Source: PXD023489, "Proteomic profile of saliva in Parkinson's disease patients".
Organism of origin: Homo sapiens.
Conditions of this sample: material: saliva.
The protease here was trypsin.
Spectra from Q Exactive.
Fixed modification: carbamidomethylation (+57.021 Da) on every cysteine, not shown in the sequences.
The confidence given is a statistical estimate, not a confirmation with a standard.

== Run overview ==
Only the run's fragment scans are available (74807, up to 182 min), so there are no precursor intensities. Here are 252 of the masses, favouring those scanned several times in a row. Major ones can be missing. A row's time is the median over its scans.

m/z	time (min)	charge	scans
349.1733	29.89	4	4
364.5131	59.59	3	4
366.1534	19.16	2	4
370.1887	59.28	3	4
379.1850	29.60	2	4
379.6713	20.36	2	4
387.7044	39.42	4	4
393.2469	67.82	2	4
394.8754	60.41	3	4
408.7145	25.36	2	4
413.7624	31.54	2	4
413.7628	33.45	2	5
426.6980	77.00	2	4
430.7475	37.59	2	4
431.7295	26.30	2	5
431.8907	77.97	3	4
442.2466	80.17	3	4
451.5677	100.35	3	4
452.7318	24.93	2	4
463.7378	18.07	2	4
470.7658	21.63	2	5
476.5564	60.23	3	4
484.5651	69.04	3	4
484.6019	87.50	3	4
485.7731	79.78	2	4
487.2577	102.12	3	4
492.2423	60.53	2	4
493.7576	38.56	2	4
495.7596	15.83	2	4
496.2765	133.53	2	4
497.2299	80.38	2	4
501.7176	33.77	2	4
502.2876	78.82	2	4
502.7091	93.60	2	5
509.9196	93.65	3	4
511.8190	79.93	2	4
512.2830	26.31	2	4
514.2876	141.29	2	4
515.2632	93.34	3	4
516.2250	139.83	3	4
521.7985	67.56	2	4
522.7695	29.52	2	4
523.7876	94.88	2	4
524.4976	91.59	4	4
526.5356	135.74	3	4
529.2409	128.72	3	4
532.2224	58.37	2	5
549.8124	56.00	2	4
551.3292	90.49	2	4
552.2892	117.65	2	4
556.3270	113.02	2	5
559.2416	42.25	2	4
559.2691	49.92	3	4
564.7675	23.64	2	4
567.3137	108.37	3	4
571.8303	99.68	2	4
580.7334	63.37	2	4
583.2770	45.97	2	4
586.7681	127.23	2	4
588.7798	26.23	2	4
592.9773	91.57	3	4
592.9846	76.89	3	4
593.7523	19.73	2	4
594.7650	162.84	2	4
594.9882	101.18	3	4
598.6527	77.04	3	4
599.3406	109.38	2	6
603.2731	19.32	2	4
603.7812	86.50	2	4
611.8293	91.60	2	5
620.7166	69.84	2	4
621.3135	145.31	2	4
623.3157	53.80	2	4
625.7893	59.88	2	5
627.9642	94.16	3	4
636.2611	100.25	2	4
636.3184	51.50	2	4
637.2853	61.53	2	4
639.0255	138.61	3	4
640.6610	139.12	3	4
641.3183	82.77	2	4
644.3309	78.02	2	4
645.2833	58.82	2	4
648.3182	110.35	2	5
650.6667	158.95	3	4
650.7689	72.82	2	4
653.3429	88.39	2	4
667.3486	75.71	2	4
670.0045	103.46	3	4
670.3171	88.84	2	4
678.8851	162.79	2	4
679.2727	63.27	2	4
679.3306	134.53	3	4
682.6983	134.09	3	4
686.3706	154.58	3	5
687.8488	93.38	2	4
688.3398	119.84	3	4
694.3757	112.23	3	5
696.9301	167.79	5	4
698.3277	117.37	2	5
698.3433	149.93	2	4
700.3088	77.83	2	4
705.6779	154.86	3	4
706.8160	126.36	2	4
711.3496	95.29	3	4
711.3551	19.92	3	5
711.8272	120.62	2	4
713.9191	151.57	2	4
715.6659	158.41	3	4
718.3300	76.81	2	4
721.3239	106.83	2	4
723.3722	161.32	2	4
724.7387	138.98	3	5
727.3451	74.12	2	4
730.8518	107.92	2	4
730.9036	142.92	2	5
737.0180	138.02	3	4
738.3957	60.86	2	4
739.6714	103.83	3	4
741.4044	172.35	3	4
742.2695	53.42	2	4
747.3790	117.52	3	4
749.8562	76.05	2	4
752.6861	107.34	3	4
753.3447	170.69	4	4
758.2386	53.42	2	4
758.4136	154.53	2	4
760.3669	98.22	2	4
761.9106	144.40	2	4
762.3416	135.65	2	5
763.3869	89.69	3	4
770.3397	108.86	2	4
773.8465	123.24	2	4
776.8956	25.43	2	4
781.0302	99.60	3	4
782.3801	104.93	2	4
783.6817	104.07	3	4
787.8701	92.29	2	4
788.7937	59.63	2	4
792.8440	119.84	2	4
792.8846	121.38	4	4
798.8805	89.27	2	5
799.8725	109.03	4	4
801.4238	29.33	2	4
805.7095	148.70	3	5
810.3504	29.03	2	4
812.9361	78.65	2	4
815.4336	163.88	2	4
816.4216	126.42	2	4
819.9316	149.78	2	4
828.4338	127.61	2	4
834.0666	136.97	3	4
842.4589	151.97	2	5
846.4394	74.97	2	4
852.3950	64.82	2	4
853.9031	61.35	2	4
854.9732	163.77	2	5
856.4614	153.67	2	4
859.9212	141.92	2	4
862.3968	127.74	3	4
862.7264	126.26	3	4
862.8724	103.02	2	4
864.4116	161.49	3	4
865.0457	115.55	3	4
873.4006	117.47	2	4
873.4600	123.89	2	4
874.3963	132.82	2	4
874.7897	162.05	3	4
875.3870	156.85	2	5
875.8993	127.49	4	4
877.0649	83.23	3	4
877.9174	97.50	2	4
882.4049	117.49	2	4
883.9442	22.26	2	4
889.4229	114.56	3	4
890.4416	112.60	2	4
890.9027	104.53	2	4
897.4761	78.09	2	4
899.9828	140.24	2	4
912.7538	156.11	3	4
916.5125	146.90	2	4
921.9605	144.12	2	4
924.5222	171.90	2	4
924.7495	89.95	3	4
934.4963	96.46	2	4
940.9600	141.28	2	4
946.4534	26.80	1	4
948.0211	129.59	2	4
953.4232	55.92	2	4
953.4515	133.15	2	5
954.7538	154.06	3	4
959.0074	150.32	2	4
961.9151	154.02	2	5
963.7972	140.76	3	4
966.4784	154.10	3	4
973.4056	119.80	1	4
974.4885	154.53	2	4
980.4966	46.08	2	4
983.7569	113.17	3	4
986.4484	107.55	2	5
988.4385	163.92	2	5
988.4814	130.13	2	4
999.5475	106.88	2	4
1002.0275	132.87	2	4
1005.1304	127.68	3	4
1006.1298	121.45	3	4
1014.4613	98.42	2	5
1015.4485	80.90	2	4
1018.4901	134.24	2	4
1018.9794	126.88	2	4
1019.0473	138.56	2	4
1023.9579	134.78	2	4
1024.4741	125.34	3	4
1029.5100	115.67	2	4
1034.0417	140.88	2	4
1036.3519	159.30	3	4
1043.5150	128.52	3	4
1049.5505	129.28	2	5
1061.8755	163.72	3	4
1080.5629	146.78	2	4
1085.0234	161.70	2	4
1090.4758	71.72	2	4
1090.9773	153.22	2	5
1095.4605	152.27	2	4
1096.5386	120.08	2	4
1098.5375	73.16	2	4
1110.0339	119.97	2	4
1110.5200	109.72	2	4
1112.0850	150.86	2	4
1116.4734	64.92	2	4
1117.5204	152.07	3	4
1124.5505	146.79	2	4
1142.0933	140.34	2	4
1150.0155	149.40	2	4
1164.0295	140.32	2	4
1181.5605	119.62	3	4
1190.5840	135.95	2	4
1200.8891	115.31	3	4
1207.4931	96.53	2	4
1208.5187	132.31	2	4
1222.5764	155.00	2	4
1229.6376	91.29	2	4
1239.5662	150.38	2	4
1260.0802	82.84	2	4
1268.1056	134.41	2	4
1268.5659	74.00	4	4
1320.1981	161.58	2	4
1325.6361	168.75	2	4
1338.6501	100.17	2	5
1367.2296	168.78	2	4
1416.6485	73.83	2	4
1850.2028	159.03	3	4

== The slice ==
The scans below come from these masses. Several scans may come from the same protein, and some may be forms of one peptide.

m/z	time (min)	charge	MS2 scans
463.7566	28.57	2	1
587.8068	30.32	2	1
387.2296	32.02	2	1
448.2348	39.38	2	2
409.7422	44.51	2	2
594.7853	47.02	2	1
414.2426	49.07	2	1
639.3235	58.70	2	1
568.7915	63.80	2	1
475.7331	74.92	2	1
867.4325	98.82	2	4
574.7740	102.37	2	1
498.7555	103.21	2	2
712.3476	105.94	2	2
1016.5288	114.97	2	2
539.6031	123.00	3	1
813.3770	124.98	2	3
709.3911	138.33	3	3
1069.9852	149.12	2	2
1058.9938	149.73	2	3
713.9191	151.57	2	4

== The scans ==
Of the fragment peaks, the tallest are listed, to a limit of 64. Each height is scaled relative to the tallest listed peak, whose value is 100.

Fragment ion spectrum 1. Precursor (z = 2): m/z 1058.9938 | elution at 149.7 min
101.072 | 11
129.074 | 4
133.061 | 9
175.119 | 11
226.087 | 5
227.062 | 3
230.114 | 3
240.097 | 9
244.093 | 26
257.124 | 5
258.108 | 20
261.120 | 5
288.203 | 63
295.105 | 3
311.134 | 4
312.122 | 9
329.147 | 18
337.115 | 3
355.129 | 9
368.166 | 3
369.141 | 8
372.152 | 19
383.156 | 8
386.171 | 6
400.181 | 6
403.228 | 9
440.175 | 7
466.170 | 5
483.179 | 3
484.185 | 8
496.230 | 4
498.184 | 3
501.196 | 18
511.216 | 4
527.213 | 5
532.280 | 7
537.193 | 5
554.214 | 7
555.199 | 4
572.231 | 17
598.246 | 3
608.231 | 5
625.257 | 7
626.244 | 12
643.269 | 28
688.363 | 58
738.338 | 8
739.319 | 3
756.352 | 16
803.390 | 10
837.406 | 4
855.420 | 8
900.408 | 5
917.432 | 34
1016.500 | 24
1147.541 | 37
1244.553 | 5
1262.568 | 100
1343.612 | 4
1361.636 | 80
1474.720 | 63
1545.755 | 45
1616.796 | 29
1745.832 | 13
Rank 1: DQQEAALVDMVNDGVEDLR (99%)
Protein: Glutathione S-transferase P (GSTP1, P09211)
Matched peaks:
y11: 1262.568
y12: 1361.636
y2: 288.203
y13: 1474.720
y6: 688.363
y14: 1545.755
y10: 1147.541
y8: 917.432
y15: 1616.796
b6: 643.269
b2: 244.093
y9: 1016.500
int QE: 258.108
b3: 372.152
b4: 501.196
int QEA: 329.147
b5: 572.231
b7: 756.352
y16: 1745.832
b6-NH3: 626.244
y1: 175.119
Imm-Q: 101.072
y7: 803.390
int QE-H2O: 240.097
b3-NH3: 355.129
y3: 403.228
b8: 855.420
b7-H2O: 738.338
b6-H2O: 625.257
int QEAA: 400.181
y11-H2O: 1244.553
int QQ: 257.124
y8-NH3: 900.408
int QEA-H2O: 311.134
b5-NH3: 555.199
b8-H2O: 837.406
int QE-CO: 230.114
b7-NH3: 739.319
b4-H2O: 483.179

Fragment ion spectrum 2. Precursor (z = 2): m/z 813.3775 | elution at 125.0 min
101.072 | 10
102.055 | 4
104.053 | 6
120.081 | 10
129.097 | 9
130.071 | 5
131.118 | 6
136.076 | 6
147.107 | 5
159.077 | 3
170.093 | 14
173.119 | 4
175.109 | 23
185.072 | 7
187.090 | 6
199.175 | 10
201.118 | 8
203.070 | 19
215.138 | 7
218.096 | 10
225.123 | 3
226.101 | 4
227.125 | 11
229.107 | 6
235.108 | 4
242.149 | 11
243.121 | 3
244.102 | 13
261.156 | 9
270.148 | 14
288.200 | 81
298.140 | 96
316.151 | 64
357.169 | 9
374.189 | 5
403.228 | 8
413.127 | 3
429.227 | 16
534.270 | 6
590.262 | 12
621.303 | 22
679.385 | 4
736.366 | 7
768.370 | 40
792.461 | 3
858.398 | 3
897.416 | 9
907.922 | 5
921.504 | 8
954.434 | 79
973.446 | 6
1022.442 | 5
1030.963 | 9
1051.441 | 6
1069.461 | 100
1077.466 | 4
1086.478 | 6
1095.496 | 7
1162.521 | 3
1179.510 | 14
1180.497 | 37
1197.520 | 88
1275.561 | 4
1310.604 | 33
Rank 1: DSLLQDGEFSMDLR (99%)
Protein: Profilin-1 (PFN1, P07737)
Matched peaks:
y9: 1069.461
b3-H2O: 298.140
y10: 1197.520
y2: 288.200
y8: 954.434
b3: 316.151
y6: 768.370
y10-NH3: 1180.497
y11: 1310.604
y5: 621.303
b2: 203.070
y10-H2O: 1179.510
y10-H2O²⁺: 590.262
int LQ: 242.149
Imm-F: 120.081
Imm-Q: 101.072
y7: 897.416
y3: 403.228
y4: 534.270
Imm-M: 104.053
y9-H2O: 1051.441
Imm-E: 102.055
int FS: 235.108

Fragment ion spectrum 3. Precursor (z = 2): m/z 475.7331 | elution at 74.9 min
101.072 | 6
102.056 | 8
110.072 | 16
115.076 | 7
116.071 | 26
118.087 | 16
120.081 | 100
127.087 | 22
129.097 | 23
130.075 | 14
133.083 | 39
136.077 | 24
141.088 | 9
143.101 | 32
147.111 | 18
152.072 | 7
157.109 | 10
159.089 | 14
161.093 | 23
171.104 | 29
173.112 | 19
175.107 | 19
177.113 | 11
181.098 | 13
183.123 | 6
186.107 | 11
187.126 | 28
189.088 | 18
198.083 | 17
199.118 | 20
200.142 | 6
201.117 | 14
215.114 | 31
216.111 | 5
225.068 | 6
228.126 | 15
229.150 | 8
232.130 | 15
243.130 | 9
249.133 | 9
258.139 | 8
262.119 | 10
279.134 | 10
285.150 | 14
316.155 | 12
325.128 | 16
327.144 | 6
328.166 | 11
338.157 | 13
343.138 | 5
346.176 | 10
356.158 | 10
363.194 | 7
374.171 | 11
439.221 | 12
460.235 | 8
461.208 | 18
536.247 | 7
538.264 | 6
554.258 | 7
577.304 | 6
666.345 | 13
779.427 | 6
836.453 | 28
Rank 1: STGGAPTFNV (70%)
Protein: Profilin-1 (PFN1, P07737), if the peptide is right
Matched peaks:
Imm-F: 120.081
a2: 161.093
b2: 189.088
y1: 118.087
y2: 232.130
b5: 374.171
a5: 346.176
b5-H2O: 356.158
b7-H2O: 554.258
y5: 577.304

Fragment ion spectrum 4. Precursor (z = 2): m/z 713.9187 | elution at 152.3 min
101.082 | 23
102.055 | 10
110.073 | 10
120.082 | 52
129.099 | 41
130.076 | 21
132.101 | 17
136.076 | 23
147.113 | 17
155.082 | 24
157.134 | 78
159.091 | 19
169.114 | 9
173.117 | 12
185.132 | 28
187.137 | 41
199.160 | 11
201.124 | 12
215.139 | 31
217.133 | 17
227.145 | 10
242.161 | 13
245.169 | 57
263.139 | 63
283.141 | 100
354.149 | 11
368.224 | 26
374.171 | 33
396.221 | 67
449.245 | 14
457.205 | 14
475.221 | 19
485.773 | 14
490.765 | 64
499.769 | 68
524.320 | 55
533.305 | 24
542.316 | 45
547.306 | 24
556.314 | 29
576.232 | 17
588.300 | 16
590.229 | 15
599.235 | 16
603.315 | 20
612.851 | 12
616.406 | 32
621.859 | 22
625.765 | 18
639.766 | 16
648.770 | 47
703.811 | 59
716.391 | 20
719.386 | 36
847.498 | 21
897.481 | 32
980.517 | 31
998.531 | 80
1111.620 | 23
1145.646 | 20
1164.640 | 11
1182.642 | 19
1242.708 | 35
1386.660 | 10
Rank 1: ALPGQLKPFETLL (85%)
Protein: Glutathione S-transferase P (GSTP1, P09211)
Matched peaks:
a2: 157.134
Imm-F: 120.082
y6: 719.386
y11: 1242.708
y11²⁺: 621.859
y7: 847.498
y10: 1145.646
b11: 1182.642
y1: 132.101
b5-H2O: 449.245
y11-H2O²⁺: 612.851
b11-H2O: 1164.640
Imm-E: 102.055

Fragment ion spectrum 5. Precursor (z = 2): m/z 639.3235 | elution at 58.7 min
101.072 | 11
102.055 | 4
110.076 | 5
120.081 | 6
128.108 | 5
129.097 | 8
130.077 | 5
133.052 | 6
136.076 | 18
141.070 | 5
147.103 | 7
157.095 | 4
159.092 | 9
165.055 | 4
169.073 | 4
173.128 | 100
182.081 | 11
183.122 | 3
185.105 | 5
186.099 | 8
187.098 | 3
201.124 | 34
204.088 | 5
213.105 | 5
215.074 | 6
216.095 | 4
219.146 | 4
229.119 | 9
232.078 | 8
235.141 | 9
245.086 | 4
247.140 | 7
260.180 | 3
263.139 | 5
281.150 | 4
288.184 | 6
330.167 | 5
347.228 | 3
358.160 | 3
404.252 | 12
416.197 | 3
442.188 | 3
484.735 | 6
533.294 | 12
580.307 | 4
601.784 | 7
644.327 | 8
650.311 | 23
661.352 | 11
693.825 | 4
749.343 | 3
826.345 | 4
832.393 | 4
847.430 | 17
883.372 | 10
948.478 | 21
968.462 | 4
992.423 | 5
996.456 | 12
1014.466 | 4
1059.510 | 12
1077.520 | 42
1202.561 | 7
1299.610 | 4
Rank 1: TVETWQEGSLK (99%)
Protein: Glutathione S-transferase P (GSTP1, P09211)
Matched peaks:
a2: 173.128
y9: 1077.520
b2: 201.124
y8: 948.478
y7: 847.430
y9-H2O: 1059.510
y5: 533.294
y4: 404.252
Imm-Q: 101.072
y6: 661.352
int VE: 229.119
Imm-W: 159.092
y6-NH3: 644.327
b3: 330.167
Imm-E: 102.055
y3: 347.228

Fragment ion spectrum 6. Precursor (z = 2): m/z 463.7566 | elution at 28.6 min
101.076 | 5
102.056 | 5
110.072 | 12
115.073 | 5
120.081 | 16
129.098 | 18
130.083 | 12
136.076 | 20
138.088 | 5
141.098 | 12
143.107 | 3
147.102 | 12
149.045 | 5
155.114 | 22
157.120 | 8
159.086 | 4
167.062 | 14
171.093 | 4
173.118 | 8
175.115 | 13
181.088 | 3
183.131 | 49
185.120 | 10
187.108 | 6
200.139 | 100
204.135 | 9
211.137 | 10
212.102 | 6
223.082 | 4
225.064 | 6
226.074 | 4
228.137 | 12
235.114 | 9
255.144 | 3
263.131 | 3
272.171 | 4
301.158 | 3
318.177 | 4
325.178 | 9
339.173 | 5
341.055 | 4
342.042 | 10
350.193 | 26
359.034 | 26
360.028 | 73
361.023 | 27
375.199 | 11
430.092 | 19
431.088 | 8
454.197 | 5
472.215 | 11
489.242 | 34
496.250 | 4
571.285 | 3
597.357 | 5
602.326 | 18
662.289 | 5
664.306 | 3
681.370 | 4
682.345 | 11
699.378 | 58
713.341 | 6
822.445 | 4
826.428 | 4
Rank 1: NLPINGNGK (99%)
Protein: Glutathione S-transferase P (GSTP1, P09211)
Matched peaks:
a2: 200.139
y7: 699.378
y5: 489.242
y7²⁺: 350.193
y6: 602.326
b2: 228.137
y7-NH3: 682.345
y4: 375.199
y5-NH3: 472.215
y2: 204.135
y2-NH3: 187.108
y3: 318.177
int PINGN: 496.250

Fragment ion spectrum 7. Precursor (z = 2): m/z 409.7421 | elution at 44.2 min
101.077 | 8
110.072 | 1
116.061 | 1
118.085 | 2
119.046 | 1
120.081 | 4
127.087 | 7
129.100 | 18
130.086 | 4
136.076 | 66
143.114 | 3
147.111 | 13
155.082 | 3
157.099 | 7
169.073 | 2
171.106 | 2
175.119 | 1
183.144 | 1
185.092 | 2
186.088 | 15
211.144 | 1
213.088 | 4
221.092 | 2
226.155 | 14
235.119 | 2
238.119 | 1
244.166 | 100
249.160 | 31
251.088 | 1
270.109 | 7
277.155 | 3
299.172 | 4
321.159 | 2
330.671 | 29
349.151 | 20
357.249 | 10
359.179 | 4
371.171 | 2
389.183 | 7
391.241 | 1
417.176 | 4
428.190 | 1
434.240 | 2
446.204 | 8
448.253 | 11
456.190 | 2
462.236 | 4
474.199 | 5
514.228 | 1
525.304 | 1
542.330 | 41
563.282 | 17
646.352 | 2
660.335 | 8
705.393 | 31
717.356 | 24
Rank 1: LYGQLPK (98%)
Protein: Glutathione S-transferase P (GSTP1, P09211)
Matched peaks:
y2: 244.166
Imm-Y: 136.076
y5: 542.330
y6: 705.393
a2: 249.160
int YGQ: 349.151
y1-H2O: 129.100
int GQ: 186.088
y2-H2O: 226.155
y1: 147.111
y3: 357.249
y1-NH3: 130.086
b4: 462.236
int GQL: 299.172
b2: 277.155
a4: 434.240
int YG: 221.092
int LP: 211.144
y5-NH3: 525.304

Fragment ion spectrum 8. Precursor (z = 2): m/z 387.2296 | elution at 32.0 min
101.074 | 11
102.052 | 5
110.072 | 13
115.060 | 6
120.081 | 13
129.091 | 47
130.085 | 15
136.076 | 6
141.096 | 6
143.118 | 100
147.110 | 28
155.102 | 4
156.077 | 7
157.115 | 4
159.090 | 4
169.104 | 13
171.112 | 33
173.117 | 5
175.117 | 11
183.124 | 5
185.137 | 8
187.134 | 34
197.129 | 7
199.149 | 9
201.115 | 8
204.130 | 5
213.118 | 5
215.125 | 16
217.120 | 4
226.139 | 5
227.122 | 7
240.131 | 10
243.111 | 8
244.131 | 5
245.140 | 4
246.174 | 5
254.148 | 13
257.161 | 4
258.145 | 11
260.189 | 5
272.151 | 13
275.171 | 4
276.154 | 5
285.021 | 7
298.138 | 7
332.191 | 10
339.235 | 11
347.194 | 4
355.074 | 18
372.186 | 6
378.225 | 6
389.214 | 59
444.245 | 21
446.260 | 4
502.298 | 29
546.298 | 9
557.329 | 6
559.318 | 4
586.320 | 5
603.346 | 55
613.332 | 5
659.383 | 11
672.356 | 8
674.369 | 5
Rank 1: GLTLGGQK (99%)
Protein: Profilin-1 (PFN1, P07737)
Matched peaks:
a2: 143.118
y4: 389.214
y6: 603.346
b2: 171.112
y5: 502.298
y1: 147.110
y1-NH3: 130.085
b3-H2O: 254.148
y2-NH3: 258.145
y3: 332.191
int GGQ: 243.111
p-H2O²⁺: 378.225
y4-NH3: 372.186
y6-NH3: 586.320
y2-H2O: 257.161
y2: 275.171

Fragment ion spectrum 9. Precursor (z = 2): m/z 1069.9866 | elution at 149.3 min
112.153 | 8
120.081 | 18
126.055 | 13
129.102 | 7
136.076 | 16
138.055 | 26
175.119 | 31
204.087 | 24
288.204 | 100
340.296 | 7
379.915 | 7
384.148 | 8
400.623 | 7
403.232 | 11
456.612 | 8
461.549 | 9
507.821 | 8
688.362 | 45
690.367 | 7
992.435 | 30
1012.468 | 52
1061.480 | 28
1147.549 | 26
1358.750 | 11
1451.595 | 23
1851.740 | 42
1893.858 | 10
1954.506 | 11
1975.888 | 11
Rank 1: DQQEAALVDMVNDGVEDLR with a sodium ion in place of a proton (+21.982 Da); the site is not settled (40%)
Protein: Glutathione S-transferase P (GSTP1, P09211), if the peptide is right
Matched peaks:
y2: 288.204
y6: 688.362
b17: 1851.740
y1: 175.119
b9: 992.435
p-NH3²⁺: 1061.480
y10: 1147.549
b13: 1451.595
y3: 403.232

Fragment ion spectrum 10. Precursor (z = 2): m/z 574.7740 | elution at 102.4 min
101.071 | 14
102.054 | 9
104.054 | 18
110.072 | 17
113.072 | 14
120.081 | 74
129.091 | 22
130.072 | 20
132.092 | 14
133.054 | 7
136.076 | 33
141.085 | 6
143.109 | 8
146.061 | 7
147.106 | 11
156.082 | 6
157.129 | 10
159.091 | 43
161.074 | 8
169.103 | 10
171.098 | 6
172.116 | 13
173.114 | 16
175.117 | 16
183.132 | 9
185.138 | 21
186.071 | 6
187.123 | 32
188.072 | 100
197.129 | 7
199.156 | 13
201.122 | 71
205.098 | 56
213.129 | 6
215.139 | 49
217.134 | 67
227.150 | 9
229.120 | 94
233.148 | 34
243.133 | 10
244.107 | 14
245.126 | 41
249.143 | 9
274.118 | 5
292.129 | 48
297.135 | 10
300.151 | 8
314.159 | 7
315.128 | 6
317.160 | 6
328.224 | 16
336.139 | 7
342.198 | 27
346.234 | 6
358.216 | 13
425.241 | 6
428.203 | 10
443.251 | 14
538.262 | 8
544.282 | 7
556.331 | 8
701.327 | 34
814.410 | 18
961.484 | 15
Rank 1: MLLADQGQSW (80%)
Protein: Glutathione S-transferase P (GSTP1, P09211), if the peptide is right
Matched peaks:
a2: 217.134
y1: 205.098
y2: 292.129
Imm-W: 159.091
Imm-M: 104.054
Imm-Q: 101.071
b3: 358.216
b5: 544.282
y2-H2O: 274.118

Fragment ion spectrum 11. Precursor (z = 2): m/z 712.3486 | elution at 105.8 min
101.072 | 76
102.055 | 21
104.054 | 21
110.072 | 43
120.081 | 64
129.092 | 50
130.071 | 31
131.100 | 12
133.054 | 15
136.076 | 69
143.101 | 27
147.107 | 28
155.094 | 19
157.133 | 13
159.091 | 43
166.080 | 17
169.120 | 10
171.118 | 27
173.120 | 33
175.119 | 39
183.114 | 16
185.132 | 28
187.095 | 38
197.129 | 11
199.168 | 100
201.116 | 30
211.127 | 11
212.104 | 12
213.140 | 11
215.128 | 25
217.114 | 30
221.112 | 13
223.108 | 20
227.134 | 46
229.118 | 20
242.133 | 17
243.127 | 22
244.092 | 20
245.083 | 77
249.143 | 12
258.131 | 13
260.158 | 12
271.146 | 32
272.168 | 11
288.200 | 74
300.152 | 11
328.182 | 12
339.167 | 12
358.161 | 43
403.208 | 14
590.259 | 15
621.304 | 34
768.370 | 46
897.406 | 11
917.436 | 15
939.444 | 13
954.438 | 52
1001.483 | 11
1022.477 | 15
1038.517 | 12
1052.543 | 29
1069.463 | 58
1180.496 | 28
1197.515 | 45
Relative to scan 2, the neutral mass is about 202.06 Da lighter. The peaks in common include that scan's y2, y5, y6, y7, y8, y9 and y10.
Rank 1: LLQDGEFSMDLR (99%)
Protein: Profilin-1 (PFN1, P07737)
Matched peaks:
Imm-Q: 101.072
y2: 288.200
Imm-F: 120.081
y9: 1069.463
y8: 954.438
y6: 768.370
y10: 1197.515
y1: 175.119
y5: 621.304
y10-NH3: 1180.496
Imm-M: 104.054
Imm-E: 102.055
y10-H2O²⁺: 590.259
y7: 897.406

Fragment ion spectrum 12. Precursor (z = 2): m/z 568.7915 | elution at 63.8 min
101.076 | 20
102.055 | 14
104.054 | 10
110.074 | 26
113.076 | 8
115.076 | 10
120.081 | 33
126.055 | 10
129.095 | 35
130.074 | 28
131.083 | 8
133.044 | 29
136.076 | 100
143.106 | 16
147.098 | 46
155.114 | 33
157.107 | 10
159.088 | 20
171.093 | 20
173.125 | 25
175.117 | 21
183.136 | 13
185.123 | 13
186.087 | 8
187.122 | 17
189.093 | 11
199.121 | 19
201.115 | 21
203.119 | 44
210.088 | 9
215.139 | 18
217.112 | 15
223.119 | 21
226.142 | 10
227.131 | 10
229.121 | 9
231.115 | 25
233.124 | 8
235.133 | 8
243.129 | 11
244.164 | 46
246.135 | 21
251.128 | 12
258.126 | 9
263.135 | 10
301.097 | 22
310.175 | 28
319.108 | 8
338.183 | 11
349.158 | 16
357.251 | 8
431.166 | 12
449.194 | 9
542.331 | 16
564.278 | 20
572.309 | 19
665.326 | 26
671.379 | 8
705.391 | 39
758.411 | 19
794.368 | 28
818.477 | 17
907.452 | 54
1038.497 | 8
Against scan 7, this peptide measures about 318.10 Da heavier. Recurring here: scan 7's y2, y3, y5 and y6.
Rank 1: ASCLYGQLPK (99%)
Protein: Glutathione S-transferase P (GSTP1, P09211)
Matched peaks:
Imm-Y: 136.076
y2: 244.164
y6: 705.391
Imm-C(cam): 133.044
b3-H2O: 301.097
y7: 818.477
y5: 542.331
b3: 319.108
a2: 131.083
y3: 357.251

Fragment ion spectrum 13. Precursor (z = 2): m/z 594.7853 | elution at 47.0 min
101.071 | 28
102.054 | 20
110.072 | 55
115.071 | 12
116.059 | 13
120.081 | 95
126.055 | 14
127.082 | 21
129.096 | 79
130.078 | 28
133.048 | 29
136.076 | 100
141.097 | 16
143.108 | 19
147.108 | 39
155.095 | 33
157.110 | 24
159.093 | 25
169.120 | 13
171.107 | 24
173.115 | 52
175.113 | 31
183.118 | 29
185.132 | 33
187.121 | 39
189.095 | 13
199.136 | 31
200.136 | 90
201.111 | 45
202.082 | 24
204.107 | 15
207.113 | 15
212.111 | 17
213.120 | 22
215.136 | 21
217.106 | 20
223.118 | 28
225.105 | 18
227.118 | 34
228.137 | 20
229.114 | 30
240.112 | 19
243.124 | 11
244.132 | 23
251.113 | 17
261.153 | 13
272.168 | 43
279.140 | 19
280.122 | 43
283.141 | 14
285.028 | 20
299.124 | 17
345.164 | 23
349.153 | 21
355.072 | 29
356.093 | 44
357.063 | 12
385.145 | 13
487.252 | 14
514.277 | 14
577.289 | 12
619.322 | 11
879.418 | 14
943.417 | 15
Rank 1: none found

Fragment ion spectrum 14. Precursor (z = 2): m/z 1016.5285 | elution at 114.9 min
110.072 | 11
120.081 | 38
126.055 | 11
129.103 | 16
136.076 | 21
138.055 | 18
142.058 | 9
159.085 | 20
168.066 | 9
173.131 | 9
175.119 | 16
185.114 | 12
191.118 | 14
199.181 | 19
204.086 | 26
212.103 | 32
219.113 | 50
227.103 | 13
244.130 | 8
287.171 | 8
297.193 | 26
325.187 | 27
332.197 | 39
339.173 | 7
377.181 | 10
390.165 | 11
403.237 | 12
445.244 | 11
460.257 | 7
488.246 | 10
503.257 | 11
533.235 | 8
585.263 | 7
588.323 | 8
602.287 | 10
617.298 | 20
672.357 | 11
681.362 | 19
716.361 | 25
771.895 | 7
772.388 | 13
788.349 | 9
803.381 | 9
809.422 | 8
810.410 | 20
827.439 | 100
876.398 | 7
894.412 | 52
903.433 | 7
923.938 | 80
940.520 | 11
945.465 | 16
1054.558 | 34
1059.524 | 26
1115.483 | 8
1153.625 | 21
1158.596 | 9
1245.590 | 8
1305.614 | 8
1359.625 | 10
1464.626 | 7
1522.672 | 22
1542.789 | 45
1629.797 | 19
Rank 1: AFLASPEYVNLPINGNGKQ (98%)
Protein: Glutathione S-transferase P (GSTP1, P09211)
Matched peaks:
y8: 827.439
b2: 219.113
y14: 1542.789
b3: 332.197
Imm-F: 120.081
y10: 1054.558
int NLP: 325.187
b7: 716.361
y11: 1153.625
Imm-Y: 136.076
y6: 617.298
y8-NH3: 810.410
y15: 1629.797
a2: 191.118
int PE: 227.103
b4: 403.237
int PEY: 390.165
y5: 503.257
y9: 940.520
int YVN: 377.181
y14²⁺: 771.895

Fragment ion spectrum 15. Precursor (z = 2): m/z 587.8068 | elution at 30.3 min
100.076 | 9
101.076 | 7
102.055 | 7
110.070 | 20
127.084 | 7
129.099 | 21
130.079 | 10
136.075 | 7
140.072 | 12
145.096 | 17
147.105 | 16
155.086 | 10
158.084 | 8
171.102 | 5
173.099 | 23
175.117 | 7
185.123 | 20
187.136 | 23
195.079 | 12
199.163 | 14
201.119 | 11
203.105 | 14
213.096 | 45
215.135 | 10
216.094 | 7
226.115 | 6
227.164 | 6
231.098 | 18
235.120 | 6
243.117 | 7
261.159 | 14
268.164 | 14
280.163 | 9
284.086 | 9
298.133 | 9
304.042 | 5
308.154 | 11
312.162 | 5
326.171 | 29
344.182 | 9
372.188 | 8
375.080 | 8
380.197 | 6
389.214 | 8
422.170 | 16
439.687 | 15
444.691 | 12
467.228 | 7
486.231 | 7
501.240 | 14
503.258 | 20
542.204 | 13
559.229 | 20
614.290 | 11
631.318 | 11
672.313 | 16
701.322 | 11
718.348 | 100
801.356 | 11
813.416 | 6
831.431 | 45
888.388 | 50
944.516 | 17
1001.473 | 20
Rank 1: ETLLSQNQGGK (99%)
Protein: Glutathione S-transferase P (GSTP1, P09211)
Matched peaks:
y7: 718.348
y8: 831.431
b3-H2O: 326.171
y5: 503.258
b2: 231.098
y9: 944.516
y3: 261.159
a2: 203.105
y6-NH3: 614.290
y7-NH3: 701.322
y6: 631.318
b3: 344.182
y4-NH3: 372.188
y4: 389.214
y5-NH3: 486.231
a1: 102.055
y8-H2O: 813.416

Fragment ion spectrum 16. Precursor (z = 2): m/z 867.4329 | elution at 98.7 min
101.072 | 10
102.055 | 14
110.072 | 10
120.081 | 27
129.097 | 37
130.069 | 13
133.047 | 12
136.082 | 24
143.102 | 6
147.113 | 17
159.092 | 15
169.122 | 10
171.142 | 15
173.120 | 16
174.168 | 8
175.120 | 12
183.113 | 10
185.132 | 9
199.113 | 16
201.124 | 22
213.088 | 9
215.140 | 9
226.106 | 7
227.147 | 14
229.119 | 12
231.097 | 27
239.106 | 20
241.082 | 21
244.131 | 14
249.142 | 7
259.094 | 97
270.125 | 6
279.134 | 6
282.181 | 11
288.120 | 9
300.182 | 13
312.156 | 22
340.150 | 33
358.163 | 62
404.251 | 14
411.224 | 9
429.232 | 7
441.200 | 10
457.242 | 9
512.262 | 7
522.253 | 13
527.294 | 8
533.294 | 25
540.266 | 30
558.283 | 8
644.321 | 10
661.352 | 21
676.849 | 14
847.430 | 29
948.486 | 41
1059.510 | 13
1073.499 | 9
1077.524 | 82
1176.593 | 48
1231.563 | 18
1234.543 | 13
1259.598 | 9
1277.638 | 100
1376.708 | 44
Compared with scan 5, the neutral mass is about 456.22 Da heavier. The peaks in common include that scan's y4, y5, y6, y7, y8 and y9.
Rank 1: EEVVTVETWQEGSLK (99%)
Protein: Glutathione S-transferase P (GSTP1, P09211)
Matched peaks:
y11: 1277.638
b2: 259.094
y9: 1077.524
b3: 358.163
y10: 1176.593
y12: 1376.708
y8: 948.486
b3-H2O: 340.150
b5-H2O: 540.266
y7: 847.430
a2: 231.097
y5: 533.294
int VT: 201.124
b2-H2O: 241.082
y6: 661.352
y1: 147.113
Imm-W: 159.092
y4: 404.251
a1: 102.055
y9-H2O: 1059.510
int EV: 229.119
int VT-H2O: 183.113
y6-NH3: 644.321
Imm-Q: 101.072
b5: 558.283
int EVVT: 429.232

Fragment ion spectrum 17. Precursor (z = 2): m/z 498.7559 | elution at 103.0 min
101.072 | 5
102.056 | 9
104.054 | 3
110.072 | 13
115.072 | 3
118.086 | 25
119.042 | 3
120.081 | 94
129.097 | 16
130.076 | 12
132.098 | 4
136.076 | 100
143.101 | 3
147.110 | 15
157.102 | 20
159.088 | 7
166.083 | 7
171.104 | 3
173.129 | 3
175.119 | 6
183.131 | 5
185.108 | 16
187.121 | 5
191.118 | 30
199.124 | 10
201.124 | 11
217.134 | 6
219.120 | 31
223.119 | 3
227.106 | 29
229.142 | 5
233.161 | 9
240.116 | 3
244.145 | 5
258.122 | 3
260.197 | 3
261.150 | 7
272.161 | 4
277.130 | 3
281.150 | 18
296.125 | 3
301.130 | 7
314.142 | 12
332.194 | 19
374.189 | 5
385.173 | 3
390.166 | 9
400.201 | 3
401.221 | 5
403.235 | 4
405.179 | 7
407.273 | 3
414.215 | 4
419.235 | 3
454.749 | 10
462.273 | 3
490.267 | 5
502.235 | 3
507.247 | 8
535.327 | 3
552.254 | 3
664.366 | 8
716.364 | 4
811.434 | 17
Compared with scan 14, the neutral mass is about 1035.55 Da lighter. The peaks in common include that scan's b3, b4 and b7. Moved by the same mass: that scan's y14 to 507.247 (y4 here).
Rank 1: AFLASPEYV (60%)
Protein: Glutathione S-transferase P (GSTP1, P09211), if the peptide is right
Matched peaks:
Imm-Y: 136.076
Imm-F: 120.081
a2: 191.118
y1: 118.086
b3: 332.194
y2: 281.150
int PEY: 390.166
Imm-E: 102.056
y4: 507.247
b5: 490.267
b4: 403.235
b7: 716.364
int LAS: 272.161
int ASPE: 385.173
a5: 462.273

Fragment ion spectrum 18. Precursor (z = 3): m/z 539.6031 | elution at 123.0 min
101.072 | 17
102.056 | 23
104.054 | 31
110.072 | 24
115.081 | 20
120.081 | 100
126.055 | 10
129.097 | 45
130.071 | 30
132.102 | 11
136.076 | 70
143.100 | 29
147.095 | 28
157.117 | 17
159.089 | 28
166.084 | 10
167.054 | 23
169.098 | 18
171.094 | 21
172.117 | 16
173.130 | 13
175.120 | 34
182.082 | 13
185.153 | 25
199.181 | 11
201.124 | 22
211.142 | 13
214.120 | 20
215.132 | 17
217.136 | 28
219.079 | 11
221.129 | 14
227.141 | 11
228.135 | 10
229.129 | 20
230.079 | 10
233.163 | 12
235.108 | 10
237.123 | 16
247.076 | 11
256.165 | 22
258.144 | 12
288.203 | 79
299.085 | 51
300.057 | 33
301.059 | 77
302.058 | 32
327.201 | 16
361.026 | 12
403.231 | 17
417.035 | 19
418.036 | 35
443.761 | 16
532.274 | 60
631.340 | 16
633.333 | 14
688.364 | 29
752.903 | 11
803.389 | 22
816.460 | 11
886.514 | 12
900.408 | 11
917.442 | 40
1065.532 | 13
Against scan 1, the neutral mass is about 500.19 Da lighter. Shared peaks include that scan's y1, y2, y3, y6, y7 and y8. Shifted by that mass: that scan's b7 to 256.165 (b3 here).
Rank 1: AALVDMVNDGVEDLR (99%)
Protein: Glutathione S-transferase P (GSTP1, P09211)
Matched peaks:
y2: 288.203
y4: 532.274
y8: 917.442
y1: 175.120
Imm-M: 104.054
y6: 688.364
Imm-E: 102.056
y7: 803.389
b3: 256.165
y3: 403.231
y5: 631.340
y8-NH3: 900.408

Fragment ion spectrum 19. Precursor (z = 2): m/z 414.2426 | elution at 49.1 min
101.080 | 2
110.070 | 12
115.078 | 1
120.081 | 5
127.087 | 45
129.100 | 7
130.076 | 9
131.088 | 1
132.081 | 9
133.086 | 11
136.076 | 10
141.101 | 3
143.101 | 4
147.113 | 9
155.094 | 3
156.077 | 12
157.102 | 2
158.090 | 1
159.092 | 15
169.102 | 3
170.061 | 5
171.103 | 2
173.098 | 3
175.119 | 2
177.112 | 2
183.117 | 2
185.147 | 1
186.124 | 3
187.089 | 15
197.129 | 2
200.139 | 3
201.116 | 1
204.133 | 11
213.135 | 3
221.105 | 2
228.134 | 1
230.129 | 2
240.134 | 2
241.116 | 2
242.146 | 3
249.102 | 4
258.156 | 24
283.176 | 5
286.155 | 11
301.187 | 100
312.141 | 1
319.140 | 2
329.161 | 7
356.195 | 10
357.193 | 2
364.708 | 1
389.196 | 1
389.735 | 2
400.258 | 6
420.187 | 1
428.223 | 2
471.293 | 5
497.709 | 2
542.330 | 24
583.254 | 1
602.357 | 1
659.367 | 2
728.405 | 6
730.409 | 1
Rank 1: VWAAVPGK (99%)
Protein: Profilin-1 (PFN1, P07737)
Matched peaks:
y3: 301.187
y6: 542.330
Imm-W: 159.092
b2: 286.155
y2: 204.133
y7-NH3²⁺: 356.195
y1: 147.113
int WAA: 329.161
y4: 400.258
y7: 728.405
y3-H2O: 283.176
y5: 471.293
y2-H2O: 186.124
int VP: 197.129
b3: 357.193
y7²⁺: 364.708

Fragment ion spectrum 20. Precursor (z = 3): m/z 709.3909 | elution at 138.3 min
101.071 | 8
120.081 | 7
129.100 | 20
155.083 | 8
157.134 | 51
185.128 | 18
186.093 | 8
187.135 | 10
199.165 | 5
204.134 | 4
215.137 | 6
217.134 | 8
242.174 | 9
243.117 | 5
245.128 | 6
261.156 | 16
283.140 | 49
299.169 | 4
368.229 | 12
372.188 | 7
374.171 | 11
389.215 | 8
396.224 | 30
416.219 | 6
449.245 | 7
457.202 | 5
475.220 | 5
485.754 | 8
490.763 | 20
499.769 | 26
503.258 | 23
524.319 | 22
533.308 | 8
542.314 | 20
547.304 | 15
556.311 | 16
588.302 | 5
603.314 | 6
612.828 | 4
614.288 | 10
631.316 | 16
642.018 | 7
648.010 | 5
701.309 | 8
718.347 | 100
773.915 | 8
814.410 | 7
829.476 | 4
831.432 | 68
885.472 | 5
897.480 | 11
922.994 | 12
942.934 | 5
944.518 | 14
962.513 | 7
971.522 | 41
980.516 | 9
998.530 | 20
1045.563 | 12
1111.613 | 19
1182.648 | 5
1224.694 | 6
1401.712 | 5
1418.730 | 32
Against scan 4, this peptide measures about 699.33 Da heavier. Recurring here: that scan's b11. Moved by the same mass, divided by the ion's charge: scan 4's y1 to 831.432 (y8 here), y6 to 1418.730 (y13 here), y11²⁺ to 971.522 (y18²⁺ here).
Rank 1: ALPGQLKPFETLLSQNQGGK (99%)
Protein: Glutathione S-transferase P (GSTP1, P09211)
Matched peaks:
y7: 718.347
y8: 831.432
a2: 157.134
int PGQ: 283.140
y18²⁺: 971.522
y13: 1418.730
int LPGQ: 396.224
y5: 503.258
int PGQLK: 524.319
b2: 185.128
y6: 631.316
y3: 261.156
y9: 944.518
y17²⁺: 922.994
y10: 1045.563
int PFE: 374.171
y6-NH3: 614.288
Imm-Q: 101.071
int PG: 155.083
y14²⁺: 773.915
y4: 389.215
int PF-CO: 217.134
y18-H2O²⁺: 962.513
y4-NH3: 372.188
Imm-F: 120.081
y8-NH3: 814.410
int TL: 215.137
y8²⁺: 416.219
int PF: 245.128
y13-NH3: 1401.712
int PFET: 475.220
int PFETL: 588.302
b11: 1182.648
y16-H2O²⁺: 885.472
y2: 204.134
int GQL: 299.169

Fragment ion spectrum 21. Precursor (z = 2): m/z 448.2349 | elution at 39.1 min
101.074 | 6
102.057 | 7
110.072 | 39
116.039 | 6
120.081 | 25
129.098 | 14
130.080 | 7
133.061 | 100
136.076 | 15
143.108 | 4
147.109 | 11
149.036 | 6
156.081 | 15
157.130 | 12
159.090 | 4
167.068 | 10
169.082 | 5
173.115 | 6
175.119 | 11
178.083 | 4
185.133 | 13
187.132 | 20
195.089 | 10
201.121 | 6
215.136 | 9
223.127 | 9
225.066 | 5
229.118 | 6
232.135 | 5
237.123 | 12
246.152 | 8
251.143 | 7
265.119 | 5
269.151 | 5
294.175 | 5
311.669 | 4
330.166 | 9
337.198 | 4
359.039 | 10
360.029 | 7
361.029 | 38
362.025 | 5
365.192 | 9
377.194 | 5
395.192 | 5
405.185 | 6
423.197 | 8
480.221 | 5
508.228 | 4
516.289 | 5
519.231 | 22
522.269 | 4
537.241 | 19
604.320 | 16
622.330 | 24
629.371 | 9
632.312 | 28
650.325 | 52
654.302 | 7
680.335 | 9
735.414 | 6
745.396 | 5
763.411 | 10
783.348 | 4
Rank 1: EGVHGGLIN (99%)
Protein: Profilin-1 (PFN1, P07737)
Matched peaks:
y1: 133.061
b7: 650.325
Imm-H: 110.072
b7-H2O: 632.312
a7: 622.330
b6-H2O: 519.231
b6: 537.241
b8: 763.411
int HGGL: 365.192
b4: 423.197
y2-NH3: 229.118
a8: 735.414
b4-H2O: 405.185
b8-H2O: 745.396
b5: 480.221

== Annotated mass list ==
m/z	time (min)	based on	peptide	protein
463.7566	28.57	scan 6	NLPINGNGK	GSTP1
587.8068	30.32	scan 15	ETLLSQNQGGK	GSTP1
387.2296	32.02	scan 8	GLTLGGQK	PFN1
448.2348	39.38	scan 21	EGVHGGLIN	PFN1
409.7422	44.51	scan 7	LYGQLPK	GSTP1
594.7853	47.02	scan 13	unknown	-
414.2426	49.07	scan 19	VWAAVPGK	PFN1
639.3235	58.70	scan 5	TVETWQEGSLK	GSTP1
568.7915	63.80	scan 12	ASCLYGQLPK	GSTP1
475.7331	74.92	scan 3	STGGAPTFNV (uncertain)	PFN1, if the peptide is right
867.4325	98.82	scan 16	EEVVTVETWQEGSLK	GSTP1
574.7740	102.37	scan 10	MLLADQGQSW (uncertain)	GSTP1, if the peptide is right
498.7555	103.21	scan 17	AFLASPEYV (uncertain)	GSTP1, if the peptide is right
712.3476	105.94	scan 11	LLQDGEFSMDLR	PFN1
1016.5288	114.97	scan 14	AFLASPEYVNLPINGNGKQ	GSTP1
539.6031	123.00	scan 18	AALVDMVNDGVEDLR	GSTP1
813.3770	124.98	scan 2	DSLLQDGEFSMDLR	PFN1
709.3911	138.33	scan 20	ALPGQLKPFETLLSQNQGGK	GSTP1
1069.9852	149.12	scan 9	DQQEAALVDMVNDGVEDLR plus a sodium ion in place of a proton (+21.982 Da), site not determined (only a guess)	GSTP1, if the peptide is right
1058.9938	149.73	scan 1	DQQEAALVDMVNDGVEDLR	GSTP1
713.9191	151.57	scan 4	ALPGQLKPFETLL	GSTP1

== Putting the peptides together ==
- Scans 1, 4, 5, 6, 7, 12, 14, 15, 16, 18 and 20: 11 peptides of Glutathione S-transferase P (GSTP1, P09211). These scans cover residues 31-55, 83-101, 122-141 and 192-210 of its 210 residues. Scans 9, 10 and 17 may belong here too.
- Scans 2, 8, 11, 19 and 21: 5 peptides of Profilin-1 (PFN1, P07737). These scans cover residues 31-38, 63-70, 76-89 and 117-125 of its 140 residues. Scan 3 may belong here too.